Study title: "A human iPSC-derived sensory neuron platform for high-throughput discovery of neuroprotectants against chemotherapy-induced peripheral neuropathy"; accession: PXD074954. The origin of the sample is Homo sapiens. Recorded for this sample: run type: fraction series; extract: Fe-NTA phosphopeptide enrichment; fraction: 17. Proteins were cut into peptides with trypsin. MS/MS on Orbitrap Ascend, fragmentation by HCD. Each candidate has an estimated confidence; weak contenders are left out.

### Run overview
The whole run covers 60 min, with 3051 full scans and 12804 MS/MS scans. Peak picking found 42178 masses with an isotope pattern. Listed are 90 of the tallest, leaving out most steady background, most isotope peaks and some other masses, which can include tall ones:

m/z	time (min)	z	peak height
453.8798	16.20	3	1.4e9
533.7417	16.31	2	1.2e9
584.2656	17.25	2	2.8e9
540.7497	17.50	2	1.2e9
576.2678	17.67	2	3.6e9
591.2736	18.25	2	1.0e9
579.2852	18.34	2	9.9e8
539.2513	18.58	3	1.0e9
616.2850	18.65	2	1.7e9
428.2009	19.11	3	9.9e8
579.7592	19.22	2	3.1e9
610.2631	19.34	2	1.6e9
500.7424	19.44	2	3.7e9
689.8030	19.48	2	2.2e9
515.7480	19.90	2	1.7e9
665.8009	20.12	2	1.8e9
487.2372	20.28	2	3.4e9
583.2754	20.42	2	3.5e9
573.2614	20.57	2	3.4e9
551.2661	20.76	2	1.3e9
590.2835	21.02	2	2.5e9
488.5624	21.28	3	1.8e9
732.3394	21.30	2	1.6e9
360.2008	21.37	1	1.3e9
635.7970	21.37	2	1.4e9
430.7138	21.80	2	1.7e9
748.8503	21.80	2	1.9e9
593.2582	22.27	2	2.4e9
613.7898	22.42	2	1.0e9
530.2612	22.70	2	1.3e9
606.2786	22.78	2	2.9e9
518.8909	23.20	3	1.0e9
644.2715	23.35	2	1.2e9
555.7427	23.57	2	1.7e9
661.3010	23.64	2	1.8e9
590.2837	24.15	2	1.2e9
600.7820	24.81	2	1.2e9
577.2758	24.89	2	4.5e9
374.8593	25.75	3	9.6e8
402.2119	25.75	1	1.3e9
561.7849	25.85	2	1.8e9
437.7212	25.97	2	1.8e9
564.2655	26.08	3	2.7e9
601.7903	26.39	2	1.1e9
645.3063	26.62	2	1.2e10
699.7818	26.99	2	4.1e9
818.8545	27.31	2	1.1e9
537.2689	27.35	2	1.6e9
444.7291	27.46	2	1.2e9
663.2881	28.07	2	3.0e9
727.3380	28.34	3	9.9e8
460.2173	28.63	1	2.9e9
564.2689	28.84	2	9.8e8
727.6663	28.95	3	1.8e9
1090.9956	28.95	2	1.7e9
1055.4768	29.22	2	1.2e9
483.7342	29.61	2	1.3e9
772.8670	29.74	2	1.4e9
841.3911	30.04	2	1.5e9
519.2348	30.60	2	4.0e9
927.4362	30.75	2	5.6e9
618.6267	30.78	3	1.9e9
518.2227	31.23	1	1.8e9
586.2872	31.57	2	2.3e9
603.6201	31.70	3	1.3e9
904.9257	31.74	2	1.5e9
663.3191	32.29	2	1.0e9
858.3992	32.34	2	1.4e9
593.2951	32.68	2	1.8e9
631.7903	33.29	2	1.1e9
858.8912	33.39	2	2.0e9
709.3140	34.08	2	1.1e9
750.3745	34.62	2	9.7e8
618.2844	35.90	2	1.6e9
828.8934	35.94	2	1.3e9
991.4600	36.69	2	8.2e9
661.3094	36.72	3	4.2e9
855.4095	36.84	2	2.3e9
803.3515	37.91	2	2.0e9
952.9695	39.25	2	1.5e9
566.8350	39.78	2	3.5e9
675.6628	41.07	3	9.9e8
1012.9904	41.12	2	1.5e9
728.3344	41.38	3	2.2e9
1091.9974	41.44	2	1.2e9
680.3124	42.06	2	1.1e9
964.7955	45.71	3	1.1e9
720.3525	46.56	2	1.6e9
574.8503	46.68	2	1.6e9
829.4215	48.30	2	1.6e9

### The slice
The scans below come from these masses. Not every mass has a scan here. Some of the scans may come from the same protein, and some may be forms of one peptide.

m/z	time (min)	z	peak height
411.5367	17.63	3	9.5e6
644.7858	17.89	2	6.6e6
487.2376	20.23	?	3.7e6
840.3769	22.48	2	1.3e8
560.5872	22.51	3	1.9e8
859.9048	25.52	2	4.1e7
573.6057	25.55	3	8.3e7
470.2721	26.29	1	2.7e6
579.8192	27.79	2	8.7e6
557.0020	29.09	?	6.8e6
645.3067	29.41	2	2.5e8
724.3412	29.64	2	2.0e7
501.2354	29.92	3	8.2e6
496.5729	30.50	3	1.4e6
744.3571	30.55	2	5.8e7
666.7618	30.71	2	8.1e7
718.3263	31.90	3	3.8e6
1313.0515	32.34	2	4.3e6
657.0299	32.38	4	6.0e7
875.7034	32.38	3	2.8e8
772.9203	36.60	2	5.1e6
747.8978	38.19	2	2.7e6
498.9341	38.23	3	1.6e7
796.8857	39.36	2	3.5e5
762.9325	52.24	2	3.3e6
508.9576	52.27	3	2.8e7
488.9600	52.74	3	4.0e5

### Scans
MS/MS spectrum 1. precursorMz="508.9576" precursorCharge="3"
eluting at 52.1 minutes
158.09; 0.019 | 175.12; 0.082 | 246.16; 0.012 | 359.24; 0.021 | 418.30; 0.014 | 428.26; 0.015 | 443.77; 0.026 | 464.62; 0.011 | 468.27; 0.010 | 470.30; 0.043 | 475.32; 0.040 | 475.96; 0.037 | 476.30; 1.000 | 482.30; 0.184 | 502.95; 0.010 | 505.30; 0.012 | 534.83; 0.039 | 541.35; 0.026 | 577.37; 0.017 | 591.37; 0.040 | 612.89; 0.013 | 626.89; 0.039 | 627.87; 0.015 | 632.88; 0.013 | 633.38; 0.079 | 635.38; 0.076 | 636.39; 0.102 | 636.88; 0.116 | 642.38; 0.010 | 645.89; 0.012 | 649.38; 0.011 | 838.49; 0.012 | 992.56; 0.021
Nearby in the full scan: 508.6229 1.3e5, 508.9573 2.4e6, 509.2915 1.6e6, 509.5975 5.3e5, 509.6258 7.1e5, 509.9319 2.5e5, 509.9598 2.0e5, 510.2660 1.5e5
Call: [TMTpro]-LGPGTRLS[Phospho]LAR
How sure: probable, 95%
Not ruled out: n/a
Explained peaks: 158.09 y1-NH3 | 175.12 y1 | 246.16 y2 | 359.24 y3 | 418.30 b1 | 428.26 y4-H3PO4 | 443.77 b6++ | 475.32 b2 | 476.30 parent-H3PO4+++ | 502.95 parent-H2O+++ | 505.30 y10-H3PO4++ | 534.83 b8-H3PO4++ | 541.35 y5-H3PO4 | 591.37 b9-H3PO4++ | 626.89 b10-H3PO4++

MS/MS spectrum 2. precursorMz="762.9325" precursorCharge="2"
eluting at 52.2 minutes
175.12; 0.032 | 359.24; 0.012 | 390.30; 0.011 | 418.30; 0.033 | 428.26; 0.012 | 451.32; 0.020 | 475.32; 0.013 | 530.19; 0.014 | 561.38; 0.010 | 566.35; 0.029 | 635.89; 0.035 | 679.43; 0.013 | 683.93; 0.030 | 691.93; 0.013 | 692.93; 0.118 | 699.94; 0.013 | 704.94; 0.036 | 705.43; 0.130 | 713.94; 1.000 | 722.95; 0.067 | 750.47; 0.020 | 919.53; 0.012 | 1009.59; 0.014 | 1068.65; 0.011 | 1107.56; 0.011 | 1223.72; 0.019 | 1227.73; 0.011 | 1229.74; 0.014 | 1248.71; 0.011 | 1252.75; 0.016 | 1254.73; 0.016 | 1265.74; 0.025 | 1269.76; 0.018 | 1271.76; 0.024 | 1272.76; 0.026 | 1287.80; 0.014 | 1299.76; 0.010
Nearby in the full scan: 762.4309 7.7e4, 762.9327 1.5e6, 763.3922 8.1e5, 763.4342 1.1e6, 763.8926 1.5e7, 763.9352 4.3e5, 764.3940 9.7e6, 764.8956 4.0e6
Same neutral mass as scan 1, in a different charge state and at about the same time. Shared peaks include that scan's b1, b2, y1 and y3.
Call: [TMTpro]-LGPGTRLS[Phospho]LAR
How sure: probable, 85%
Not ruled out: [TMTpro]-LGPGT[Phospho]RLSLAR (outside chance, 10%)
The doubt is over which residue is modified.
Explained peaks for the leading candidate: 175.12 y1 | 359.24 y3 | 390.30 a1 | 418.30 b1 | 428.26 y4-H3PO4 | 475.32 b2 | 713.94 parent-H3PO4++ | 1009.59 y10-H3PO4 | 1068.65 b8-H3PO4 | 1107.56 y10

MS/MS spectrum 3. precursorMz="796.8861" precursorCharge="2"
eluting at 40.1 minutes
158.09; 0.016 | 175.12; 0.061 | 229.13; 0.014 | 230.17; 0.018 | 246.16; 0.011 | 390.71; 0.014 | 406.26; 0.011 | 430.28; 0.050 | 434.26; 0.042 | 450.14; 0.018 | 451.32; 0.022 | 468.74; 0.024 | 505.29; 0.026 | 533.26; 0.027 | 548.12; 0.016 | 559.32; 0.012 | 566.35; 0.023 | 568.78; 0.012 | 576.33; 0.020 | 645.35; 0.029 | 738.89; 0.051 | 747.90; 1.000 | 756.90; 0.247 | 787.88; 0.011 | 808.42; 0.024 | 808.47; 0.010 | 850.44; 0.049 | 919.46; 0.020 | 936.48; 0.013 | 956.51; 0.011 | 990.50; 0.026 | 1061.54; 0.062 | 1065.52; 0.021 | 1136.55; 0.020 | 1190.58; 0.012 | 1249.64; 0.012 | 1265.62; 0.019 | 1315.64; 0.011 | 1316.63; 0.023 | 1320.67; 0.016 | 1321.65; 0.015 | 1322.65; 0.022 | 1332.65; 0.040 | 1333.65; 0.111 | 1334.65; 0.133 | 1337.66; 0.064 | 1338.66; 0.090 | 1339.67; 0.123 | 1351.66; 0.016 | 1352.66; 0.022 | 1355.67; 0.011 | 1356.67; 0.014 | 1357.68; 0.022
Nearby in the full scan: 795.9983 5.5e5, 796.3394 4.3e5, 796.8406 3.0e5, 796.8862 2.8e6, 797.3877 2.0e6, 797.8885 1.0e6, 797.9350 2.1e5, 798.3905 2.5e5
Call: [TMTpro]-EAAS[Phospho]YQEALAR
How sure: secure, 99%
Not ruled out: n/a
Explained peaks: 158.09 y1-NH3 | 175.12 y1 | 229.13 y2-NH3 | 246.16 y2 | 406.26 a1 | 430.28 y4 | 434.26 b1 | 505.29 b2 | 559.32 y5 | 576.33 b3 | 645.35 b4-H3PO4 | 747.90 parent-H3PO4++ | 787.88 parent-H2O++ | 808.42 b5-H3PO4 | 850.44 y7 | 919.46 y8-H3PO4 | 936.48 b6-H3PO4 | 990.50 y9-H3PO4 | 1061.54 y10-H3PO4 | 1065.52 b7-H3PO4 | 1136.55 b8-H3PO4 | 1249.64 b9-H3PO4 | 1320.67 b10-H3PO4

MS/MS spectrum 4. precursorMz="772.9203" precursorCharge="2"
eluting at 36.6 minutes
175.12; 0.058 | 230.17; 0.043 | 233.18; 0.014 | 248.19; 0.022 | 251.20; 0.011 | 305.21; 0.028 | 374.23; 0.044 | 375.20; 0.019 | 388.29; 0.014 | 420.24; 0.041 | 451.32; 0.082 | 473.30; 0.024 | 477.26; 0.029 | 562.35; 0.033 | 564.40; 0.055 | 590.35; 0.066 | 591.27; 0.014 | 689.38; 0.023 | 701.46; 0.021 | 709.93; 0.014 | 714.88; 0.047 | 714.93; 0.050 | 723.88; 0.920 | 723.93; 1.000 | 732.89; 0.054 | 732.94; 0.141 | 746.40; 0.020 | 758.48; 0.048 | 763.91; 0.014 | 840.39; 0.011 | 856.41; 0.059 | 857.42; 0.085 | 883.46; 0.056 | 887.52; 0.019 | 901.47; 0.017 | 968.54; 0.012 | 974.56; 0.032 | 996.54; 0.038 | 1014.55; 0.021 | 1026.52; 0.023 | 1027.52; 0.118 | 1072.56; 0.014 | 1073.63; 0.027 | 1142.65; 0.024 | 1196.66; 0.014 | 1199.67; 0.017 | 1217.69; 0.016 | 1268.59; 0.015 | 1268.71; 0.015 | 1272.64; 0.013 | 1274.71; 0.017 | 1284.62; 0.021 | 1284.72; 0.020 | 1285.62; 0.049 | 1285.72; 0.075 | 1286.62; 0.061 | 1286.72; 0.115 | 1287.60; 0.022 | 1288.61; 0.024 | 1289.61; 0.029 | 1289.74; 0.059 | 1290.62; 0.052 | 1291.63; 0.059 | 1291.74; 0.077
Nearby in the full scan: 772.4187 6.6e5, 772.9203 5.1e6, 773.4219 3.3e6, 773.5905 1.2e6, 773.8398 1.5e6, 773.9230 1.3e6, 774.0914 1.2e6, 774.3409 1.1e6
Call: [TMTpro]-S[Phospho]VSEGHLK[TMTpro]
How sure: secure, 99%
Not ruled out: n/a
Explained peaks: 305.21 intact tag | 451.32 y1 | 473.30 b2-H3PO4 | 564.40 y2 | 689.38 b4-H3PO4 | 701.46 y3 | 723.93 parent-H3PO4++ | 746.40 b5-H3PO4 | 758.48 y4 | 763.91 parent-H2O++ | 883.46 b6-H3PO4 | 887.52 y5 | 974.56 y6 | 996.54 b7-H3PO4 | 1073.63 y7

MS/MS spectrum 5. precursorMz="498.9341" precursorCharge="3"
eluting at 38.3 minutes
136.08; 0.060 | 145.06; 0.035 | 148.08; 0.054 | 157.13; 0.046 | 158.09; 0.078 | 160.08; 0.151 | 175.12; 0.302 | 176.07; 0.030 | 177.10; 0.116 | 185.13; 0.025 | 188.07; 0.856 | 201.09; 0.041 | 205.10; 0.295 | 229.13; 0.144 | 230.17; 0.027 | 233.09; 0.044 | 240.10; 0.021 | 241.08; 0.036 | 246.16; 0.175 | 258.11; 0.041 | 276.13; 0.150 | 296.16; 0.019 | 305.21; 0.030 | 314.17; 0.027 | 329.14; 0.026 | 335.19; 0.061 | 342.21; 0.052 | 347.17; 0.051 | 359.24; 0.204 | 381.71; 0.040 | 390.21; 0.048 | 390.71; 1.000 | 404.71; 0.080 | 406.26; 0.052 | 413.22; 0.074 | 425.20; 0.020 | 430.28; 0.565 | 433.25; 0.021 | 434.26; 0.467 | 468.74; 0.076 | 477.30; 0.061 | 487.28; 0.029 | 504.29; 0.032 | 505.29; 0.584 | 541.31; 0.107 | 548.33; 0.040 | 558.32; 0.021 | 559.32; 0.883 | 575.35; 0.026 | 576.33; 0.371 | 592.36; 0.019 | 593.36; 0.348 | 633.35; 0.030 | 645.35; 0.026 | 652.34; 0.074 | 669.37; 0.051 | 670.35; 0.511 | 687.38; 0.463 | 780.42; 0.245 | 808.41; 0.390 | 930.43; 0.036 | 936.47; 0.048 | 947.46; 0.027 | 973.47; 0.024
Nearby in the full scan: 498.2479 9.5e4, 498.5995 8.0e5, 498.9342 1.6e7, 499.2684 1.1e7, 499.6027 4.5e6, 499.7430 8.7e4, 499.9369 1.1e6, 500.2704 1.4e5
Relative to scan 3, this peptide measures about 97.98 Da lighter. The peaks in common include that scan's b1, b2, b3, y1, y2, y4 and y5.
Call: [TMTpro]-EAAS[Dehydrated]YQEALAR
How sure: probable, 85%
Not ruled out: another sequence or form (outside chance, 15%)
Explained peaks: 136.08 imm(Y) | 157.13 int AL-CO | 158.09 y1-NH3 | 175.12 y1 | 185.13 int AL | 201.09 int EA | 205.10 int S[Dehydrated]Y-CO | 229.13 y2-NH3 | 233.09 int S[Dehydrated]Y | 240.10 int QE-H2O | 246.16 y2 | 258.11 int QE | 296.16 int EAL-H2O | 305.21 intact tag | 314.17 int EAL | 329.14 int QEA | 335.19 y6-H2O++ | 342.21 y3-NH3 | 359.24 y3 | 406.26 a1 | 430.28 y4 | 434.26 b1 | 477.30 a2 | 487.28 b2-H2O | 505.29 b2 | 541.31 y5-H2O | 548.33 a3 | 558.32 b3-H2O | 559.32 y5 | 576.33 b3 | 645.35 b4 | 669.37 y6-H2O | 670.35 y6-NH3 | 687.38 y6 | 780.42 a5 | 808.41 b5 | 936.47 b6 | 973.47 y9-NH3

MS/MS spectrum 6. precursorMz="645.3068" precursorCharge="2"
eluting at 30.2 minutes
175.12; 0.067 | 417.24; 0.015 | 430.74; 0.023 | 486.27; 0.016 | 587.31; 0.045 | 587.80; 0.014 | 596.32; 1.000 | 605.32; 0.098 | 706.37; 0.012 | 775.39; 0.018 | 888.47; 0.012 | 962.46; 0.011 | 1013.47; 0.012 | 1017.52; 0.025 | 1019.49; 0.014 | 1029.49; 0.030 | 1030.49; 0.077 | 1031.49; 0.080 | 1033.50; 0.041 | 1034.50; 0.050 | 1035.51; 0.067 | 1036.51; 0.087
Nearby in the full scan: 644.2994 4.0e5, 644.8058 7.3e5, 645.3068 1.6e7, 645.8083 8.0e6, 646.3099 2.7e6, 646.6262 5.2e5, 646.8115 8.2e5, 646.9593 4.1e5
Call: [TMTpro]-GTNES[Phospho]LER
How sure: secure, 99%
Not ruled out: n/a
Explained peaks: 175.12 y1 | 417.24 y3 | 486.27 y4-H3PO4 | 596.32 parent-H3PO4++ | 706.37 b4 | 775.39 b5-H3PO4 | 888.47 b6-H3PO4 | 1017.52 b7-H3PO4

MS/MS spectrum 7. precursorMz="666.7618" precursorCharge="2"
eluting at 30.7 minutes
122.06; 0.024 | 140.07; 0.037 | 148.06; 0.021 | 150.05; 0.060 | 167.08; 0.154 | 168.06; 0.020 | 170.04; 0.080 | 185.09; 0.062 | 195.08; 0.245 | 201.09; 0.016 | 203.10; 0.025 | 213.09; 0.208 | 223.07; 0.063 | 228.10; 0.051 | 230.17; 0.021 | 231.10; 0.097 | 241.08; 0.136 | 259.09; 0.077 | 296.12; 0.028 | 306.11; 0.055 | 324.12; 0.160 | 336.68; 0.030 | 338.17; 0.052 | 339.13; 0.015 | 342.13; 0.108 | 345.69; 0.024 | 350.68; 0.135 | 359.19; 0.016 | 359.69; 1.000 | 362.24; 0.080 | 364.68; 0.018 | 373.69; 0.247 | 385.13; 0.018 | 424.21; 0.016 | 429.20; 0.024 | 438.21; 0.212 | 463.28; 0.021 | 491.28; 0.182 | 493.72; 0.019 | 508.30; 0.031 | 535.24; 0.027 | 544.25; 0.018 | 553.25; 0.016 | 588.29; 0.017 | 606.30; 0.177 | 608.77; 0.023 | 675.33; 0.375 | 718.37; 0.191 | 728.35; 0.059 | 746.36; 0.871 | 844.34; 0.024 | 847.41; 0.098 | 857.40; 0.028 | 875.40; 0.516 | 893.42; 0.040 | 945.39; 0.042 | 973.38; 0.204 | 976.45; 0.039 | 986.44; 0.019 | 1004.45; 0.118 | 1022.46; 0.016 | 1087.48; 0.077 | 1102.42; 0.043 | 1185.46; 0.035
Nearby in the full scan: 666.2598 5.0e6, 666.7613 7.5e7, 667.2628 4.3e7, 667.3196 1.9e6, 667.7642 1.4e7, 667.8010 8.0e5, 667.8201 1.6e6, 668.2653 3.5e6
Call: unassigned

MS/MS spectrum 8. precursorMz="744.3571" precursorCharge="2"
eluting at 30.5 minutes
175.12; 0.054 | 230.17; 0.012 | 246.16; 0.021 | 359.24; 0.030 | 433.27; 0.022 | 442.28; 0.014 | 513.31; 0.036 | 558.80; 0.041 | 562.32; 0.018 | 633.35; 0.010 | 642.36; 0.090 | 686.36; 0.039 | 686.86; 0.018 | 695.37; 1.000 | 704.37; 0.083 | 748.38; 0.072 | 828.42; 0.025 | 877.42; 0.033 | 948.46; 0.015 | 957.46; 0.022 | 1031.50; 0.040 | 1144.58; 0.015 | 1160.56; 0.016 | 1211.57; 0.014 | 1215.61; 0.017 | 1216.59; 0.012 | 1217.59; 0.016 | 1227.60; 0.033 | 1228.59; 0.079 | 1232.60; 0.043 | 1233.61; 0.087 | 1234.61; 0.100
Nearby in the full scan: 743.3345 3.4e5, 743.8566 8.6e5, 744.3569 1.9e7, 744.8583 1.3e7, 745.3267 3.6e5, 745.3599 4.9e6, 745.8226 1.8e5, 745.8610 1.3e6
Call: [TMTpro]-QEADEAT[Phospho]LAR
How sure: secure, 99%
Not ruled out: n/a
Explained peaks: 175.12 y1 | 246.16 y2 | 359.24 y3 | 433.27 b1 | 442.28 y4-H3PO4 | 513.31 y5-H3PO4 | 562.32 b2 | 633.35 b3 | 642.36 y6-H3PO4 | 695.37 parent-H3PO4++ | 748.38 b4 | 828.42 y8-H3PO4 | 877.42 b5 | 948.46 b6 | 957.46 y9-H3PO4 | 1031.50 b7-H3PO4 | 1144.58 b8-H3PO4 | 1215.61 b9-H3PO4

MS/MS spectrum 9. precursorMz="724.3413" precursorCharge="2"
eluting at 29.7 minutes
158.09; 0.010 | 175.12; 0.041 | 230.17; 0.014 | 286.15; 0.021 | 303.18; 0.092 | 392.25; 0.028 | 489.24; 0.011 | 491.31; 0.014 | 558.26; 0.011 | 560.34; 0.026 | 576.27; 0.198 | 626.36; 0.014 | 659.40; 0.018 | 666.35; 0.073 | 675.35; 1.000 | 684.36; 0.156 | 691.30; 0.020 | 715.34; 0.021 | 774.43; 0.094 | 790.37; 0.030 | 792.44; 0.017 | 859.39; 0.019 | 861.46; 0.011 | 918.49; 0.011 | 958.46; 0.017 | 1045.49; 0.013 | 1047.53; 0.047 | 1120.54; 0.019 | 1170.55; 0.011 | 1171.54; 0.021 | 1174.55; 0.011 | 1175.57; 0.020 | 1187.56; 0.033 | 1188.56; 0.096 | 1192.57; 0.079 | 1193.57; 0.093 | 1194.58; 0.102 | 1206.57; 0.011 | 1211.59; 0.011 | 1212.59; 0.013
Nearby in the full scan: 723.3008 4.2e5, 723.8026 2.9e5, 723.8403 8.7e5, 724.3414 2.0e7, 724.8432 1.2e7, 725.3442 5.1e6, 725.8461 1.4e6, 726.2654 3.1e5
Call: [TMTpro]-SVS[Phospho]VDSGEQR
How sure: secure, 99%
Not ruled out: n/a
Explained peaks: 158.09 y1-NH3 | 175.12 y1 | 286.15 y2-NH3 | 303.18 y2 | 392.25 b1 | 489.24 y4 | 491.31 b2 | 558.26 y5-H2O | 560.34 b3-H3PO4 | 576.27 y5 | 659.40 b4-H3PO4 | 675.35 parent-H3PO4++ | 691.30 y6 | 715.34 parent-H2O++ | 774.43 b5-H3PO4 | 790.37 y7 | 859.39 y8-H3PO4 | 861.46 b6-H3PO4 | 918.49 b7-H3PO4 | 958.46 y9-H3PO4 | 1047.53 b8-H3PO4

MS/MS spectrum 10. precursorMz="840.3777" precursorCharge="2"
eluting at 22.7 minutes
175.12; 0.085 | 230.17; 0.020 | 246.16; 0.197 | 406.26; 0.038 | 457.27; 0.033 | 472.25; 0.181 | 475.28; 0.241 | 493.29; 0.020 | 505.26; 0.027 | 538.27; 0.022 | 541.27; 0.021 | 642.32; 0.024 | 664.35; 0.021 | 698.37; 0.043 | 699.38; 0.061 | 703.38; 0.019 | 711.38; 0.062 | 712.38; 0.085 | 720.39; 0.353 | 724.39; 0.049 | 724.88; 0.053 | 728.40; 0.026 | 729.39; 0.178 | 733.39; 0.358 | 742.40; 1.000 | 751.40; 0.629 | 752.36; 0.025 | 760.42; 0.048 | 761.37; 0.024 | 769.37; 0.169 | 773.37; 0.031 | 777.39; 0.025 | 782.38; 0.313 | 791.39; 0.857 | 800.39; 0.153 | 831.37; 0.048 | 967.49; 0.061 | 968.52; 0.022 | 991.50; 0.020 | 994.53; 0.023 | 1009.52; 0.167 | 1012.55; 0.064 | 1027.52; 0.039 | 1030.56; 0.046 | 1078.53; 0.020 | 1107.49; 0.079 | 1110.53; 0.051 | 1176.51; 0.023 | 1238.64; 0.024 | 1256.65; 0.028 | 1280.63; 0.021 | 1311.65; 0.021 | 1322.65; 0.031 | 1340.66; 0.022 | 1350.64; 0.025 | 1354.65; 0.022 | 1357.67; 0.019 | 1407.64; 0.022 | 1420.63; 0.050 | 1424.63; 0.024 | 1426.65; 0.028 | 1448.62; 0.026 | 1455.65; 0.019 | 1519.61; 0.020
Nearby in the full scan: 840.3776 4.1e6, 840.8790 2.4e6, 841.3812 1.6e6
Call: [TMTpro]-TS[Phospho]PGGRTS[Phospho]PEAR
How sure: probable, 95%
Not ruled out: n/a
Explained peaks: 175.12 y1 | 246.16 y2 | 406.26 b1 | 472.25 y4 | 475.28 b2-H3PO4 | 505.26 y10-H3PO4++ | 541.27 y5-H3PO4 | 642.32 a3 | 791.39 parent-H3PO4++ | 831.37 parent-H2O++ | 1009.52 y10-H3PO4 | 1107.49 y10 | 1110.53 b8-H3PO4 | 1176.51 y11-H3PO4

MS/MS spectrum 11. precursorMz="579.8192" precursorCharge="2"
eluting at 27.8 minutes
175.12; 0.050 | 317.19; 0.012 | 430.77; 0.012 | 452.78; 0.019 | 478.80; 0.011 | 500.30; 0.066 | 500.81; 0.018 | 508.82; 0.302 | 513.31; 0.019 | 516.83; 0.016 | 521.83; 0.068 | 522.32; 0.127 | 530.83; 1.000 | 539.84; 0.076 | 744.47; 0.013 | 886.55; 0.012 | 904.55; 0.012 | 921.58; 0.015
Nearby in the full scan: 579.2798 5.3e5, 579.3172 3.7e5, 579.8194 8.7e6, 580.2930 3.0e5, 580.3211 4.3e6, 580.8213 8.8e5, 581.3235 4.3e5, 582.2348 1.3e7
Call: [TMTpro]-RITS[Phospho]AAR
How sure: favoured, 65%
Not ruled out: [TMTpro]-RIT[Phospho]SAAR (outside chance, 20%)
The doubt is over which residue is modified.
Explained peaks for the leading candidate: 175.12 y1 | 317.19 y3 | 530.83 parent-H3PO4++ | 744.47 b4-H3PO4 | 886.55 b6-H3PO4

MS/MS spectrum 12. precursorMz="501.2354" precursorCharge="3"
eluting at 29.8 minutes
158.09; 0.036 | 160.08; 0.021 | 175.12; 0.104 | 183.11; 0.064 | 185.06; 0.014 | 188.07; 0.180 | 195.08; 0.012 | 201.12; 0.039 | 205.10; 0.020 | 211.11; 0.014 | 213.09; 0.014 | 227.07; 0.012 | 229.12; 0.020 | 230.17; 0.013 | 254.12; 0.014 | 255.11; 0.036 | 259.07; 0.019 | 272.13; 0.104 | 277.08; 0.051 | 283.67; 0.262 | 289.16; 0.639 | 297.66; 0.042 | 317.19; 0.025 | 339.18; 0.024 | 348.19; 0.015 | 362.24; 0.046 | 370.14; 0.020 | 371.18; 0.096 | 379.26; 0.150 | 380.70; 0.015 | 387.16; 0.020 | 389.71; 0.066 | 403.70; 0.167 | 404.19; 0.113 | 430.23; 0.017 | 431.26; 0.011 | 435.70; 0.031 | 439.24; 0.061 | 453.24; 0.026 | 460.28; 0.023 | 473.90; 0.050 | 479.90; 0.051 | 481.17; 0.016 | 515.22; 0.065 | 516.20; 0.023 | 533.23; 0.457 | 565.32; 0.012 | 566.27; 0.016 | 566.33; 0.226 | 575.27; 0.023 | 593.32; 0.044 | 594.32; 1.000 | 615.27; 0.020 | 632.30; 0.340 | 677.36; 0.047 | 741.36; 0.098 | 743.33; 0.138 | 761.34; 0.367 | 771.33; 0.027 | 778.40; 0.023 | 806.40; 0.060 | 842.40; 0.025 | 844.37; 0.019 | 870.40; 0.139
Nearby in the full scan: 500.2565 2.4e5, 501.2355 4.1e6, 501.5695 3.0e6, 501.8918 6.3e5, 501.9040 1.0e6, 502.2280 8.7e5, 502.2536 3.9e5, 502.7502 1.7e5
Call: not identified

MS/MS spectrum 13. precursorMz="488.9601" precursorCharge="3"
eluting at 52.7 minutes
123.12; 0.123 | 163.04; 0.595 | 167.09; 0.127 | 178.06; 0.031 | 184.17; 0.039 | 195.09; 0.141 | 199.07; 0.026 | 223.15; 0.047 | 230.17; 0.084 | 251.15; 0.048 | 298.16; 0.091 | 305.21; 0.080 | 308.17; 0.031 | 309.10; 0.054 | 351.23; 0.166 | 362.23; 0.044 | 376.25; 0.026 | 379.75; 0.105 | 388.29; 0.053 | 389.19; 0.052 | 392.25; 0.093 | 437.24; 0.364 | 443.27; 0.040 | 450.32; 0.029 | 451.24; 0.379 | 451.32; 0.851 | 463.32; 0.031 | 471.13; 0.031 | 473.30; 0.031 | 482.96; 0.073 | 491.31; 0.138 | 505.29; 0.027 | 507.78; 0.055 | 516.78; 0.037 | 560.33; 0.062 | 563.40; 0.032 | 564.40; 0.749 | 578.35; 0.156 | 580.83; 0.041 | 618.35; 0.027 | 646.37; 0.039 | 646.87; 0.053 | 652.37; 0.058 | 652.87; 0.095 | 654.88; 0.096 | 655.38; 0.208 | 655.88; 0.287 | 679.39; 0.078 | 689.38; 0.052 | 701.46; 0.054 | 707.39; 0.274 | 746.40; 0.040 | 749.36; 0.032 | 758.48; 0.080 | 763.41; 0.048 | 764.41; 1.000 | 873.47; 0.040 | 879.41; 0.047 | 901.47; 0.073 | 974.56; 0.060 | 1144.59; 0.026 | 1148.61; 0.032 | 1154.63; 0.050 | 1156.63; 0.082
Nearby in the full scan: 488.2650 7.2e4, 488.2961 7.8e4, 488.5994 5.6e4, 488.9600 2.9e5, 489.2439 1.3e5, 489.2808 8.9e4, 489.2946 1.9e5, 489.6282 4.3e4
Relative to scan 4, this peptide measures about 79.97 Da lighter. Recurring here: that scan's y1, y2, y3, y4 and y6.
Call: [TMTpro]-SVSEGHLK[TMTpro]
How sure: secure, 99%
Not ruled out: n/a
Explained peaks: 167.09 int GH-CO | 195.09 int GH | 223.15 int HL-CO | 251.15 int HL | 305.21 intact tag | 308.17 int GHL | 351.23 y3++ | 379.75 y4++ | 392.25 b1 | 451.24 b6++ | 451.32 y1 | 463.32 a2 | 473.30 b2-H2O | 482.96 parent-H2O+++ | 491.31 b2 | 507.78 b7++ | 560.33 b3-H2O | 564.40 y2 | 578.35 b3 | 679.39 a4 | 689.38 b4-H2O | 701.46 y3 | 707.39 b4 | 746.40 b5-H2O | 758.48 y4 | 764.41 b5 | 873.47 a6 | 901.47 b6 | 974.56 y6

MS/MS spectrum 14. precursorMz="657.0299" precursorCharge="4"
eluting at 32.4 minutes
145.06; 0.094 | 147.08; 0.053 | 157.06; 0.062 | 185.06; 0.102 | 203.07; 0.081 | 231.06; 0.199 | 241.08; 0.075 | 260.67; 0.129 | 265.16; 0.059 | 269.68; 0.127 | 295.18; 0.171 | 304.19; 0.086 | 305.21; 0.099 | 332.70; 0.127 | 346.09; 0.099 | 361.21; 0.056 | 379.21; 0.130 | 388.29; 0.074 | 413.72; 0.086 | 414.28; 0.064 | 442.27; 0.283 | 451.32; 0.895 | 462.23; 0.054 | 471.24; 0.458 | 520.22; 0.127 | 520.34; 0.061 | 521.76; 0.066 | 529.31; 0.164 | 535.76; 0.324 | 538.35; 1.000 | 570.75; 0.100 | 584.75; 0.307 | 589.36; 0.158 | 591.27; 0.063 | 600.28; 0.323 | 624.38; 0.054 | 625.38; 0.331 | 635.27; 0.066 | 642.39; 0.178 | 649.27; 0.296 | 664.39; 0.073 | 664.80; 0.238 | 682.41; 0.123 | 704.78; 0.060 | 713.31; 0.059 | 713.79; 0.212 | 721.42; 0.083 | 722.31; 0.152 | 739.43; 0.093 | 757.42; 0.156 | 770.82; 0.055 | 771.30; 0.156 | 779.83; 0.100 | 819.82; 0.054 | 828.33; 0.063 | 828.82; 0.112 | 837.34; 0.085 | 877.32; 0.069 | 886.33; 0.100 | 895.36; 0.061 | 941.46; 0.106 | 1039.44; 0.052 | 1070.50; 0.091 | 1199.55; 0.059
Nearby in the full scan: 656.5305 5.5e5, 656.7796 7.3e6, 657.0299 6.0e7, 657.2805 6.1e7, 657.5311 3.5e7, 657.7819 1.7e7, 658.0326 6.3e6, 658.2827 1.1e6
Call: [TMTpro]-HSLDS[Phospho]DEEEDDDDGGSSK[TMTpro]
How sure: secure, 99%
Not ruled out: n/a
Explained peaks: 145.06 int GS | 203.07 int DD-CO | 231.06 int DD | 260.67 y2-H2O++ | 265.16 b2++ | 269.68 y2++ | 304.19 y3-H2O++ | 305.21 intact tag | 332.70 y4-H2O++ | 346.09 int DDD | 361.21 y5-H2O++ | 379.21 b4++ | 413.72 b5-H3PO4++ | 414.28 a1 | 442.27 b1 | 451.32 y1 | 471.24 b6-H3PO4++ | 520.22 b6++ | 520.34 y2-H2O | 529.31 b2 | 535.76 b7-H3PO4++ | 538.35 y2 | 584.75 b7++ | 591.27 y9-H2O++ | 624.38 b3-H2O | 625.38 y3 | 642.39 b3 | 649.27 b8++ | 664.39 y4-H2O | 682.41 y4 | 704.78 b9-H2O++ | 713.79 b9++ | 721.42 y5-H2O | 722.31 b10-H3PO4++ | 739.43 y5 | 757.42 b4 | 771.30 b10++ | 779.83 b11-H3PO4++ | 819.82 b11-H2O++ | 828.82 b11++ | 837.34 b12-H3PO4++ | 877.32 b12-H2O++ | 886.33 b12++ | 941.46 b6-H3PO4 | 1039.44 b6 | 1070.50 b7-H3PO4

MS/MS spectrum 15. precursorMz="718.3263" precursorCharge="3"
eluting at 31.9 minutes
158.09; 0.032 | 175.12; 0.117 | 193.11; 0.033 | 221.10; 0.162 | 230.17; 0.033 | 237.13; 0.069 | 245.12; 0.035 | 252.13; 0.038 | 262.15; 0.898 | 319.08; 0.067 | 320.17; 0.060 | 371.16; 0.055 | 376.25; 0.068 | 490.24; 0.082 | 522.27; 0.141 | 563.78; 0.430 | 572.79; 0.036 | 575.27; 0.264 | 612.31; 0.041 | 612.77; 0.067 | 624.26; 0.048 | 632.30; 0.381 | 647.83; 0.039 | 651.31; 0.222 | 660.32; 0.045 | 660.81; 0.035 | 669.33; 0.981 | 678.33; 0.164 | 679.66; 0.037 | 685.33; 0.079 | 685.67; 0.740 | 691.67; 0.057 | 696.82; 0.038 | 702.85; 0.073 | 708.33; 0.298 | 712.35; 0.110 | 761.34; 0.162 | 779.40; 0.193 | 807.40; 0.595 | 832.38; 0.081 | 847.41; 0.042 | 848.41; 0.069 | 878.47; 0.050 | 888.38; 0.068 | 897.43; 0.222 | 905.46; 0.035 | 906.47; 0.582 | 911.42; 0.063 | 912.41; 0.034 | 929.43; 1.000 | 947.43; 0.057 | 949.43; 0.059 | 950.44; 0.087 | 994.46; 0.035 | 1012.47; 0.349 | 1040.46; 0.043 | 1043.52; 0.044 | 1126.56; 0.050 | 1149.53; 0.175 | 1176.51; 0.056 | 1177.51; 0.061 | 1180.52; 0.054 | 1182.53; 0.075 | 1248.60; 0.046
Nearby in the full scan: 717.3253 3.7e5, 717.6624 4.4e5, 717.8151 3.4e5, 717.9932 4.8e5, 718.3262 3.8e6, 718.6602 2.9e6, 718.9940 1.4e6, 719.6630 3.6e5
Call: [TMTpro]-AC[Carbamidomethyl]DGVVHT[Phospho]PAEPTGDSR
How sure: secure, 99%
Not ruled out: n/a
Explained peaks: 158.09 y1-NH3 | 175.12 y1 | 237.13 int VH | 245.12 y2-NH3 | 262.15 y2 | 319.08 int HT[Phospho] | 371.16 int PTGD | 376.25 b1 | 522.27 b7++ | 563.78 b8-H3PO4++ | 575.27 y11-H3PO4++ | 612.31 b9-H3PO4++ | 612.77 b8++ | 624.26 y11++ | 632.30 y6 | 647.83 b10-H3PO4++ | 651.31 b3 | 685.67 parent-H3PO4+++ | 696.82 b10++ | 702.85 y14-H3PO4++ | 708.33 b4 | 712.35 b11-H3PO4++ | 761.34 y7 | 779.40 a5 | 807.40 b5 | 832.38 y8 | 878.47 a6 | 897.43 b15-H3PO4++ | 906.47 b6 | 911.42 y9-H2O | 912.41 y9-NH3 | 929.43 y9 | 1012.47 y10-H3PO4 | 1043.52 b7 | 1126.56 b8-H3PO4 | 1149.53 y11-H3PO4 | 1248.60 y12-H3PO4

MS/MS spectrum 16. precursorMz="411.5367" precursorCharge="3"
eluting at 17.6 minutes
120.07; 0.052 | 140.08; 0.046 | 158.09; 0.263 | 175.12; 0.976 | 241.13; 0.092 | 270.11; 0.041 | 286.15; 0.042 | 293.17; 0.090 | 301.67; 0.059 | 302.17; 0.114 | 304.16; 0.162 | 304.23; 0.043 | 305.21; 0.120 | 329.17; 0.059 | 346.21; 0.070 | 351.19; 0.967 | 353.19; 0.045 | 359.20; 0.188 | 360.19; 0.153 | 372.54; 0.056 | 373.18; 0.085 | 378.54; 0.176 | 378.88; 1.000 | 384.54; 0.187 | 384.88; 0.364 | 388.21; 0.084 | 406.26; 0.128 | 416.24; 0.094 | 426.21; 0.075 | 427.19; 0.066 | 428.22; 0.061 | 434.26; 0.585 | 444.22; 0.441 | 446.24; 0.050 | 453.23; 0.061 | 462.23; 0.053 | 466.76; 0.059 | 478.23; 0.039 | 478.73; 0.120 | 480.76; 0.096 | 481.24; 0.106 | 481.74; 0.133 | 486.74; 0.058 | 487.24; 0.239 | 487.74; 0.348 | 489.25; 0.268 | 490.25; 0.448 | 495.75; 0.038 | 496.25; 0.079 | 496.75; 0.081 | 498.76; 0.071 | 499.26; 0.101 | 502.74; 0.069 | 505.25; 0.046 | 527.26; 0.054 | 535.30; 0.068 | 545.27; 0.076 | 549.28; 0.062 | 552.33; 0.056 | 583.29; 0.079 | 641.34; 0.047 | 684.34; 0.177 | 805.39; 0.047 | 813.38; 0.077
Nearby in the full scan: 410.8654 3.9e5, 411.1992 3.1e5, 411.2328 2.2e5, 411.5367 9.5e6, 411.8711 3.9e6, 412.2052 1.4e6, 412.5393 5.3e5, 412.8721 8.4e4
Call: [TMTpro]-ETRAS[Phospho]ER
How sure: probable, 90%
Not ruled out: n/a
Explained peaks: 158.09 y1-NH3 | 175.12 y1 | 286.15 y2-H2O | 304.16 y2 | 305.21 intact tag | 346.21 b3++ | 351.19 y6-H3PO4++ | 373.18 y3-H3PO4 | 378.88 parent-H3PO4+++ | 406.26 a1 | 416.24 b5-H3PO4++ | 434.26 b1 | 444.22 y4-H3PO4 | 480.76 b6-H3PO4++ | 535.30 b2

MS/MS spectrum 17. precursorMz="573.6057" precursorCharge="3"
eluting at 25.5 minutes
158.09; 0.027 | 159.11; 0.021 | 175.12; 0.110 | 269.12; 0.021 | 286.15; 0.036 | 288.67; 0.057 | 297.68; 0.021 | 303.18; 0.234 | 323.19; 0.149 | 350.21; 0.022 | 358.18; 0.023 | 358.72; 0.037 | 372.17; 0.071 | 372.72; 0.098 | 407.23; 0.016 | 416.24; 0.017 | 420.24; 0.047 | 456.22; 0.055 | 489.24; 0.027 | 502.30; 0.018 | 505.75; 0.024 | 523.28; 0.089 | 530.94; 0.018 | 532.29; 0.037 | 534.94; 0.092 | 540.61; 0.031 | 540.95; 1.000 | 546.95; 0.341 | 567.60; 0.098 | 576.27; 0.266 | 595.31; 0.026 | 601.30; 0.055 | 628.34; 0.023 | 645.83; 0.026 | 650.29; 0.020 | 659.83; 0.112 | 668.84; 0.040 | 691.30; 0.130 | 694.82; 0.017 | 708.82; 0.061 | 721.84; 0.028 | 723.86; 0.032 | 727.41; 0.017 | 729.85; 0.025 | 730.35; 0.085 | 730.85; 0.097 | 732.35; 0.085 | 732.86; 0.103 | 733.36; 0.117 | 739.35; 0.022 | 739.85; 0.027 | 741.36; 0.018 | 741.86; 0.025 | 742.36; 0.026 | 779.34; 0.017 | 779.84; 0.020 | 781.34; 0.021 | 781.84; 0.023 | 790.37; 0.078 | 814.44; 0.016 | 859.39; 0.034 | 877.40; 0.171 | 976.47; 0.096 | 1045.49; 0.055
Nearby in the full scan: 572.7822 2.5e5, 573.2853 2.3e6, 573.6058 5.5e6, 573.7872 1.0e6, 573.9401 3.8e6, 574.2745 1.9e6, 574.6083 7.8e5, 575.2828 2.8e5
Relative to scan 9, the neutral mass is about 271.13 Da heavier. Recurring here: that scan's y1, y2, y4, y5, y6 and y7.
Call: [TMTpro]-DRS[Phospho]VSVDSGEQR
How sure: secure, 99%
Not ruled out: n/a
Explained peaks: 158.09 y1-NH3 | 175.12 y1 | 286.15 y2-NH3 | 288.67 b2++ | 303.18 y2 | 323.19 b3-H3PO4++ | 372.17 b3++ | 372.72 b4-H3PO4++ | 416.24 b5-H3PO4++ | 420.24 b1 | 456.22 b5-H2O++ | 489.24 y4 | 505.75 b6-H2O++ | 523.28 b7-H3PO4++ | 540.95 parent-H3PO4+++ | 567.60 parent-H2O+++ | 576.27 y5 | 595.31 b9-H3PO4++ | 601.30 y11-H3PO4++ | 650.29 y11++ | 659.83 b10-H3PO4++ | 691.30 y6 | 708.82 b10++ | 723.86 b11-H3PO4++ | 790.37 y7 | 859.39 y8-H2O | 877.40 y8 | 976.47 y9 | 1045.49 y10-H3PO4

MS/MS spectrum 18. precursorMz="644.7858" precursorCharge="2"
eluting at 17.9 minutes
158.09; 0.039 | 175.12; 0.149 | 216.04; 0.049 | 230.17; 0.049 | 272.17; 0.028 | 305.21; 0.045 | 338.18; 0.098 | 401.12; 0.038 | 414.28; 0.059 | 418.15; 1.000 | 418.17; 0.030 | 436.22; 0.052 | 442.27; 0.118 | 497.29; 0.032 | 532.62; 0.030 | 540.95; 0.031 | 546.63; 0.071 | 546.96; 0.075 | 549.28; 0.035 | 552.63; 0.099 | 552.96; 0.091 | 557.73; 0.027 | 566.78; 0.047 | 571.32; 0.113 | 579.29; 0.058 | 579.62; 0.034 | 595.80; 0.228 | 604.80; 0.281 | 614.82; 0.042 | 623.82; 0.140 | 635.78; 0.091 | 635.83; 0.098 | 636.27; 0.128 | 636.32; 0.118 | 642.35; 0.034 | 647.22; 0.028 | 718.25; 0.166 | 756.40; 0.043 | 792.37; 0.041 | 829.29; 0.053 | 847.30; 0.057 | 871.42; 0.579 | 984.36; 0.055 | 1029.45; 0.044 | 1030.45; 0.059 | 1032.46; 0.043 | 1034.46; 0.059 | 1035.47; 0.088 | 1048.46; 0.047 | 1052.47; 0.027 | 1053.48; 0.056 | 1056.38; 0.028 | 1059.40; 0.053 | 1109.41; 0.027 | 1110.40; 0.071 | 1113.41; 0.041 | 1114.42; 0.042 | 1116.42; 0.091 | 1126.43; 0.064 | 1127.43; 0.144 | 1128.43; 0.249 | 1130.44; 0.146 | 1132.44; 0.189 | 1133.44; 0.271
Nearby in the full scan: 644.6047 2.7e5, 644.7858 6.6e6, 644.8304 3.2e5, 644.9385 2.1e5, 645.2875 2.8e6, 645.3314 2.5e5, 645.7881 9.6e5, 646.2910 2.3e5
Call: [TMTpro]-HEANDY[Phospho]R
How sure: secure, 99%
Not ruled out: n/a
Explained peaks: 158.09 y1-NH3 | 175.12 y1 | 216.04 imm(Y(ph)) | 305.21 intact tag | 401.12 y2-NH3 | 414.28 a1 | 418.15 y2 | 436.22 b5++ | 442.27 b1 | 557.73 b6++ | 571.32 b2 | 595.80 parent-H3PO4++ | 635.78 parent-H2O++ | 636.27 parent-NH3++ | 642.35 b3 | 647.22 y4 | 718.25 y5 | 756.40 b4 | 829.29 y6-H2O | 847.30 y6 | 871.42 b5

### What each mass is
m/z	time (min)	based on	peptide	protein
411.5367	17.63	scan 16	[TMTpro]-ETRAS[Phospho]ER	GFAP
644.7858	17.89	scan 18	[TMTpro]-HEANDY[Phospho]R	GFAP
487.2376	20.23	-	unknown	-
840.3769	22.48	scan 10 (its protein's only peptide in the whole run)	[TMTpro]-TS[Phospho]PGGRTS[Phospho]PEAR	BICD2 (rests on one peptide)
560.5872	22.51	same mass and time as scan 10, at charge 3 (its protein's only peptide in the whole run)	[TMTpro]-TS[Phospho]PGGRTS[Phospho]PEAR	BICD2 (rests on one peptide)
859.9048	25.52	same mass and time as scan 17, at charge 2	[TMTpro]-DRS[Phospho]VSVDSGEQR	BCL9L
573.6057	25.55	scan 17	[TMTpro]-DRS[Phospho]VSVDSGEQR	BCL9L
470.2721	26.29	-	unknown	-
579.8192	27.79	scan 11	[TMTpro]-RITS[Phospho]AAR (site uncertain)	GFAP
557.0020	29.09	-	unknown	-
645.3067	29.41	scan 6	[TMTpro]-GTNES[Phospho]LER	GFAP (or a close relative)
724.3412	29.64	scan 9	[TMTpro]-SVS[Phospho]VDSGEQR	BCL9L
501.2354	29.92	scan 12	unknown	-
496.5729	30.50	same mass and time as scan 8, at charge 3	[TMTpro]-QEADEAT[Phospho]LAR	GFAP
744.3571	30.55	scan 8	[TMTpro]-QEADEAT[Phospho]LAR	GFAP
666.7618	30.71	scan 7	unknown	-
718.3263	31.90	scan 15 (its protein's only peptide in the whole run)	[TMTpro]-AC[Carbamidomethyl]DGVVHT[Phospho]PAEPTGDSR	C2orf72 (rests on one peptide)
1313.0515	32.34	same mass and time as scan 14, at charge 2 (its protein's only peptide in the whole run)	[TMTpro]-HSLDS[Phospho]DEEEDDDDGGSSK[TMTpro]	CD2BP2 (rests on one peptide)
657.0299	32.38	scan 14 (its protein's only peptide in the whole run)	[TMTpro]-HSLDS[Phospho]DEEEDDDDGGSSK[TMTpro]	CD2BP2 (rests on one peptide)
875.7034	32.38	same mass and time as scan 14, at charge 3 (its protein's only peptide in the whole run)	[TMTpro]-HSLDS[Phospho]DEEEDDDDGGSSK[TMTpro]	CD2BP2 (rests on one peptide)
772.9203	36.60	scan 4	[TMTpro]-S[Phospho]VSEGHLK[TMTpro]	GFAP
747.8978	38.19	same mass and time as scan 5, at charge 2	[TMTpro]-EAAS[Dehydrated]YQEALAR	GFAP
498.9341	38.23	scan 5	[TMTpro]-EAAS[Dehydrated]YQEALAR	GFAP
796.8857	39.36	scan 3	[TMTpro]-EAAS[Phospho]YQEALAR	GFAP
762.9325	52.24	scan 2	[TMTpro]-LGPGTRLS[Phospho]LAR (site uncertain)	GFAP
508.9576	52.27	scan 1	[TMTpro]-LGPGTRLS[Phospho]LAR	GFAP
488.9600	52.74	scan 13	[TMTpro]-SVSEGHLK[TMTpro]	GFAP

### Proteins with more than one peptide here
- Scans 1, 2, 3, 4, 5, 6, 8, 11, 13, 16 and 18: 8 peptides of Glial fibrillary acidic protein (GFAP, P14136). These scans cover residues 5-11, 31-41, 64-70, 174-183, 280-286, 301-308, 320-330 and 398-405 of its 432 residues. 1 of the peptides could also come from a close relative.
- Scans 9 and 17: 2 peptides of B-cell CLL/lymphoma 9-like protein (BCL9L, Q86UU0). These scans cover residues 114-125 of its 1499 residues.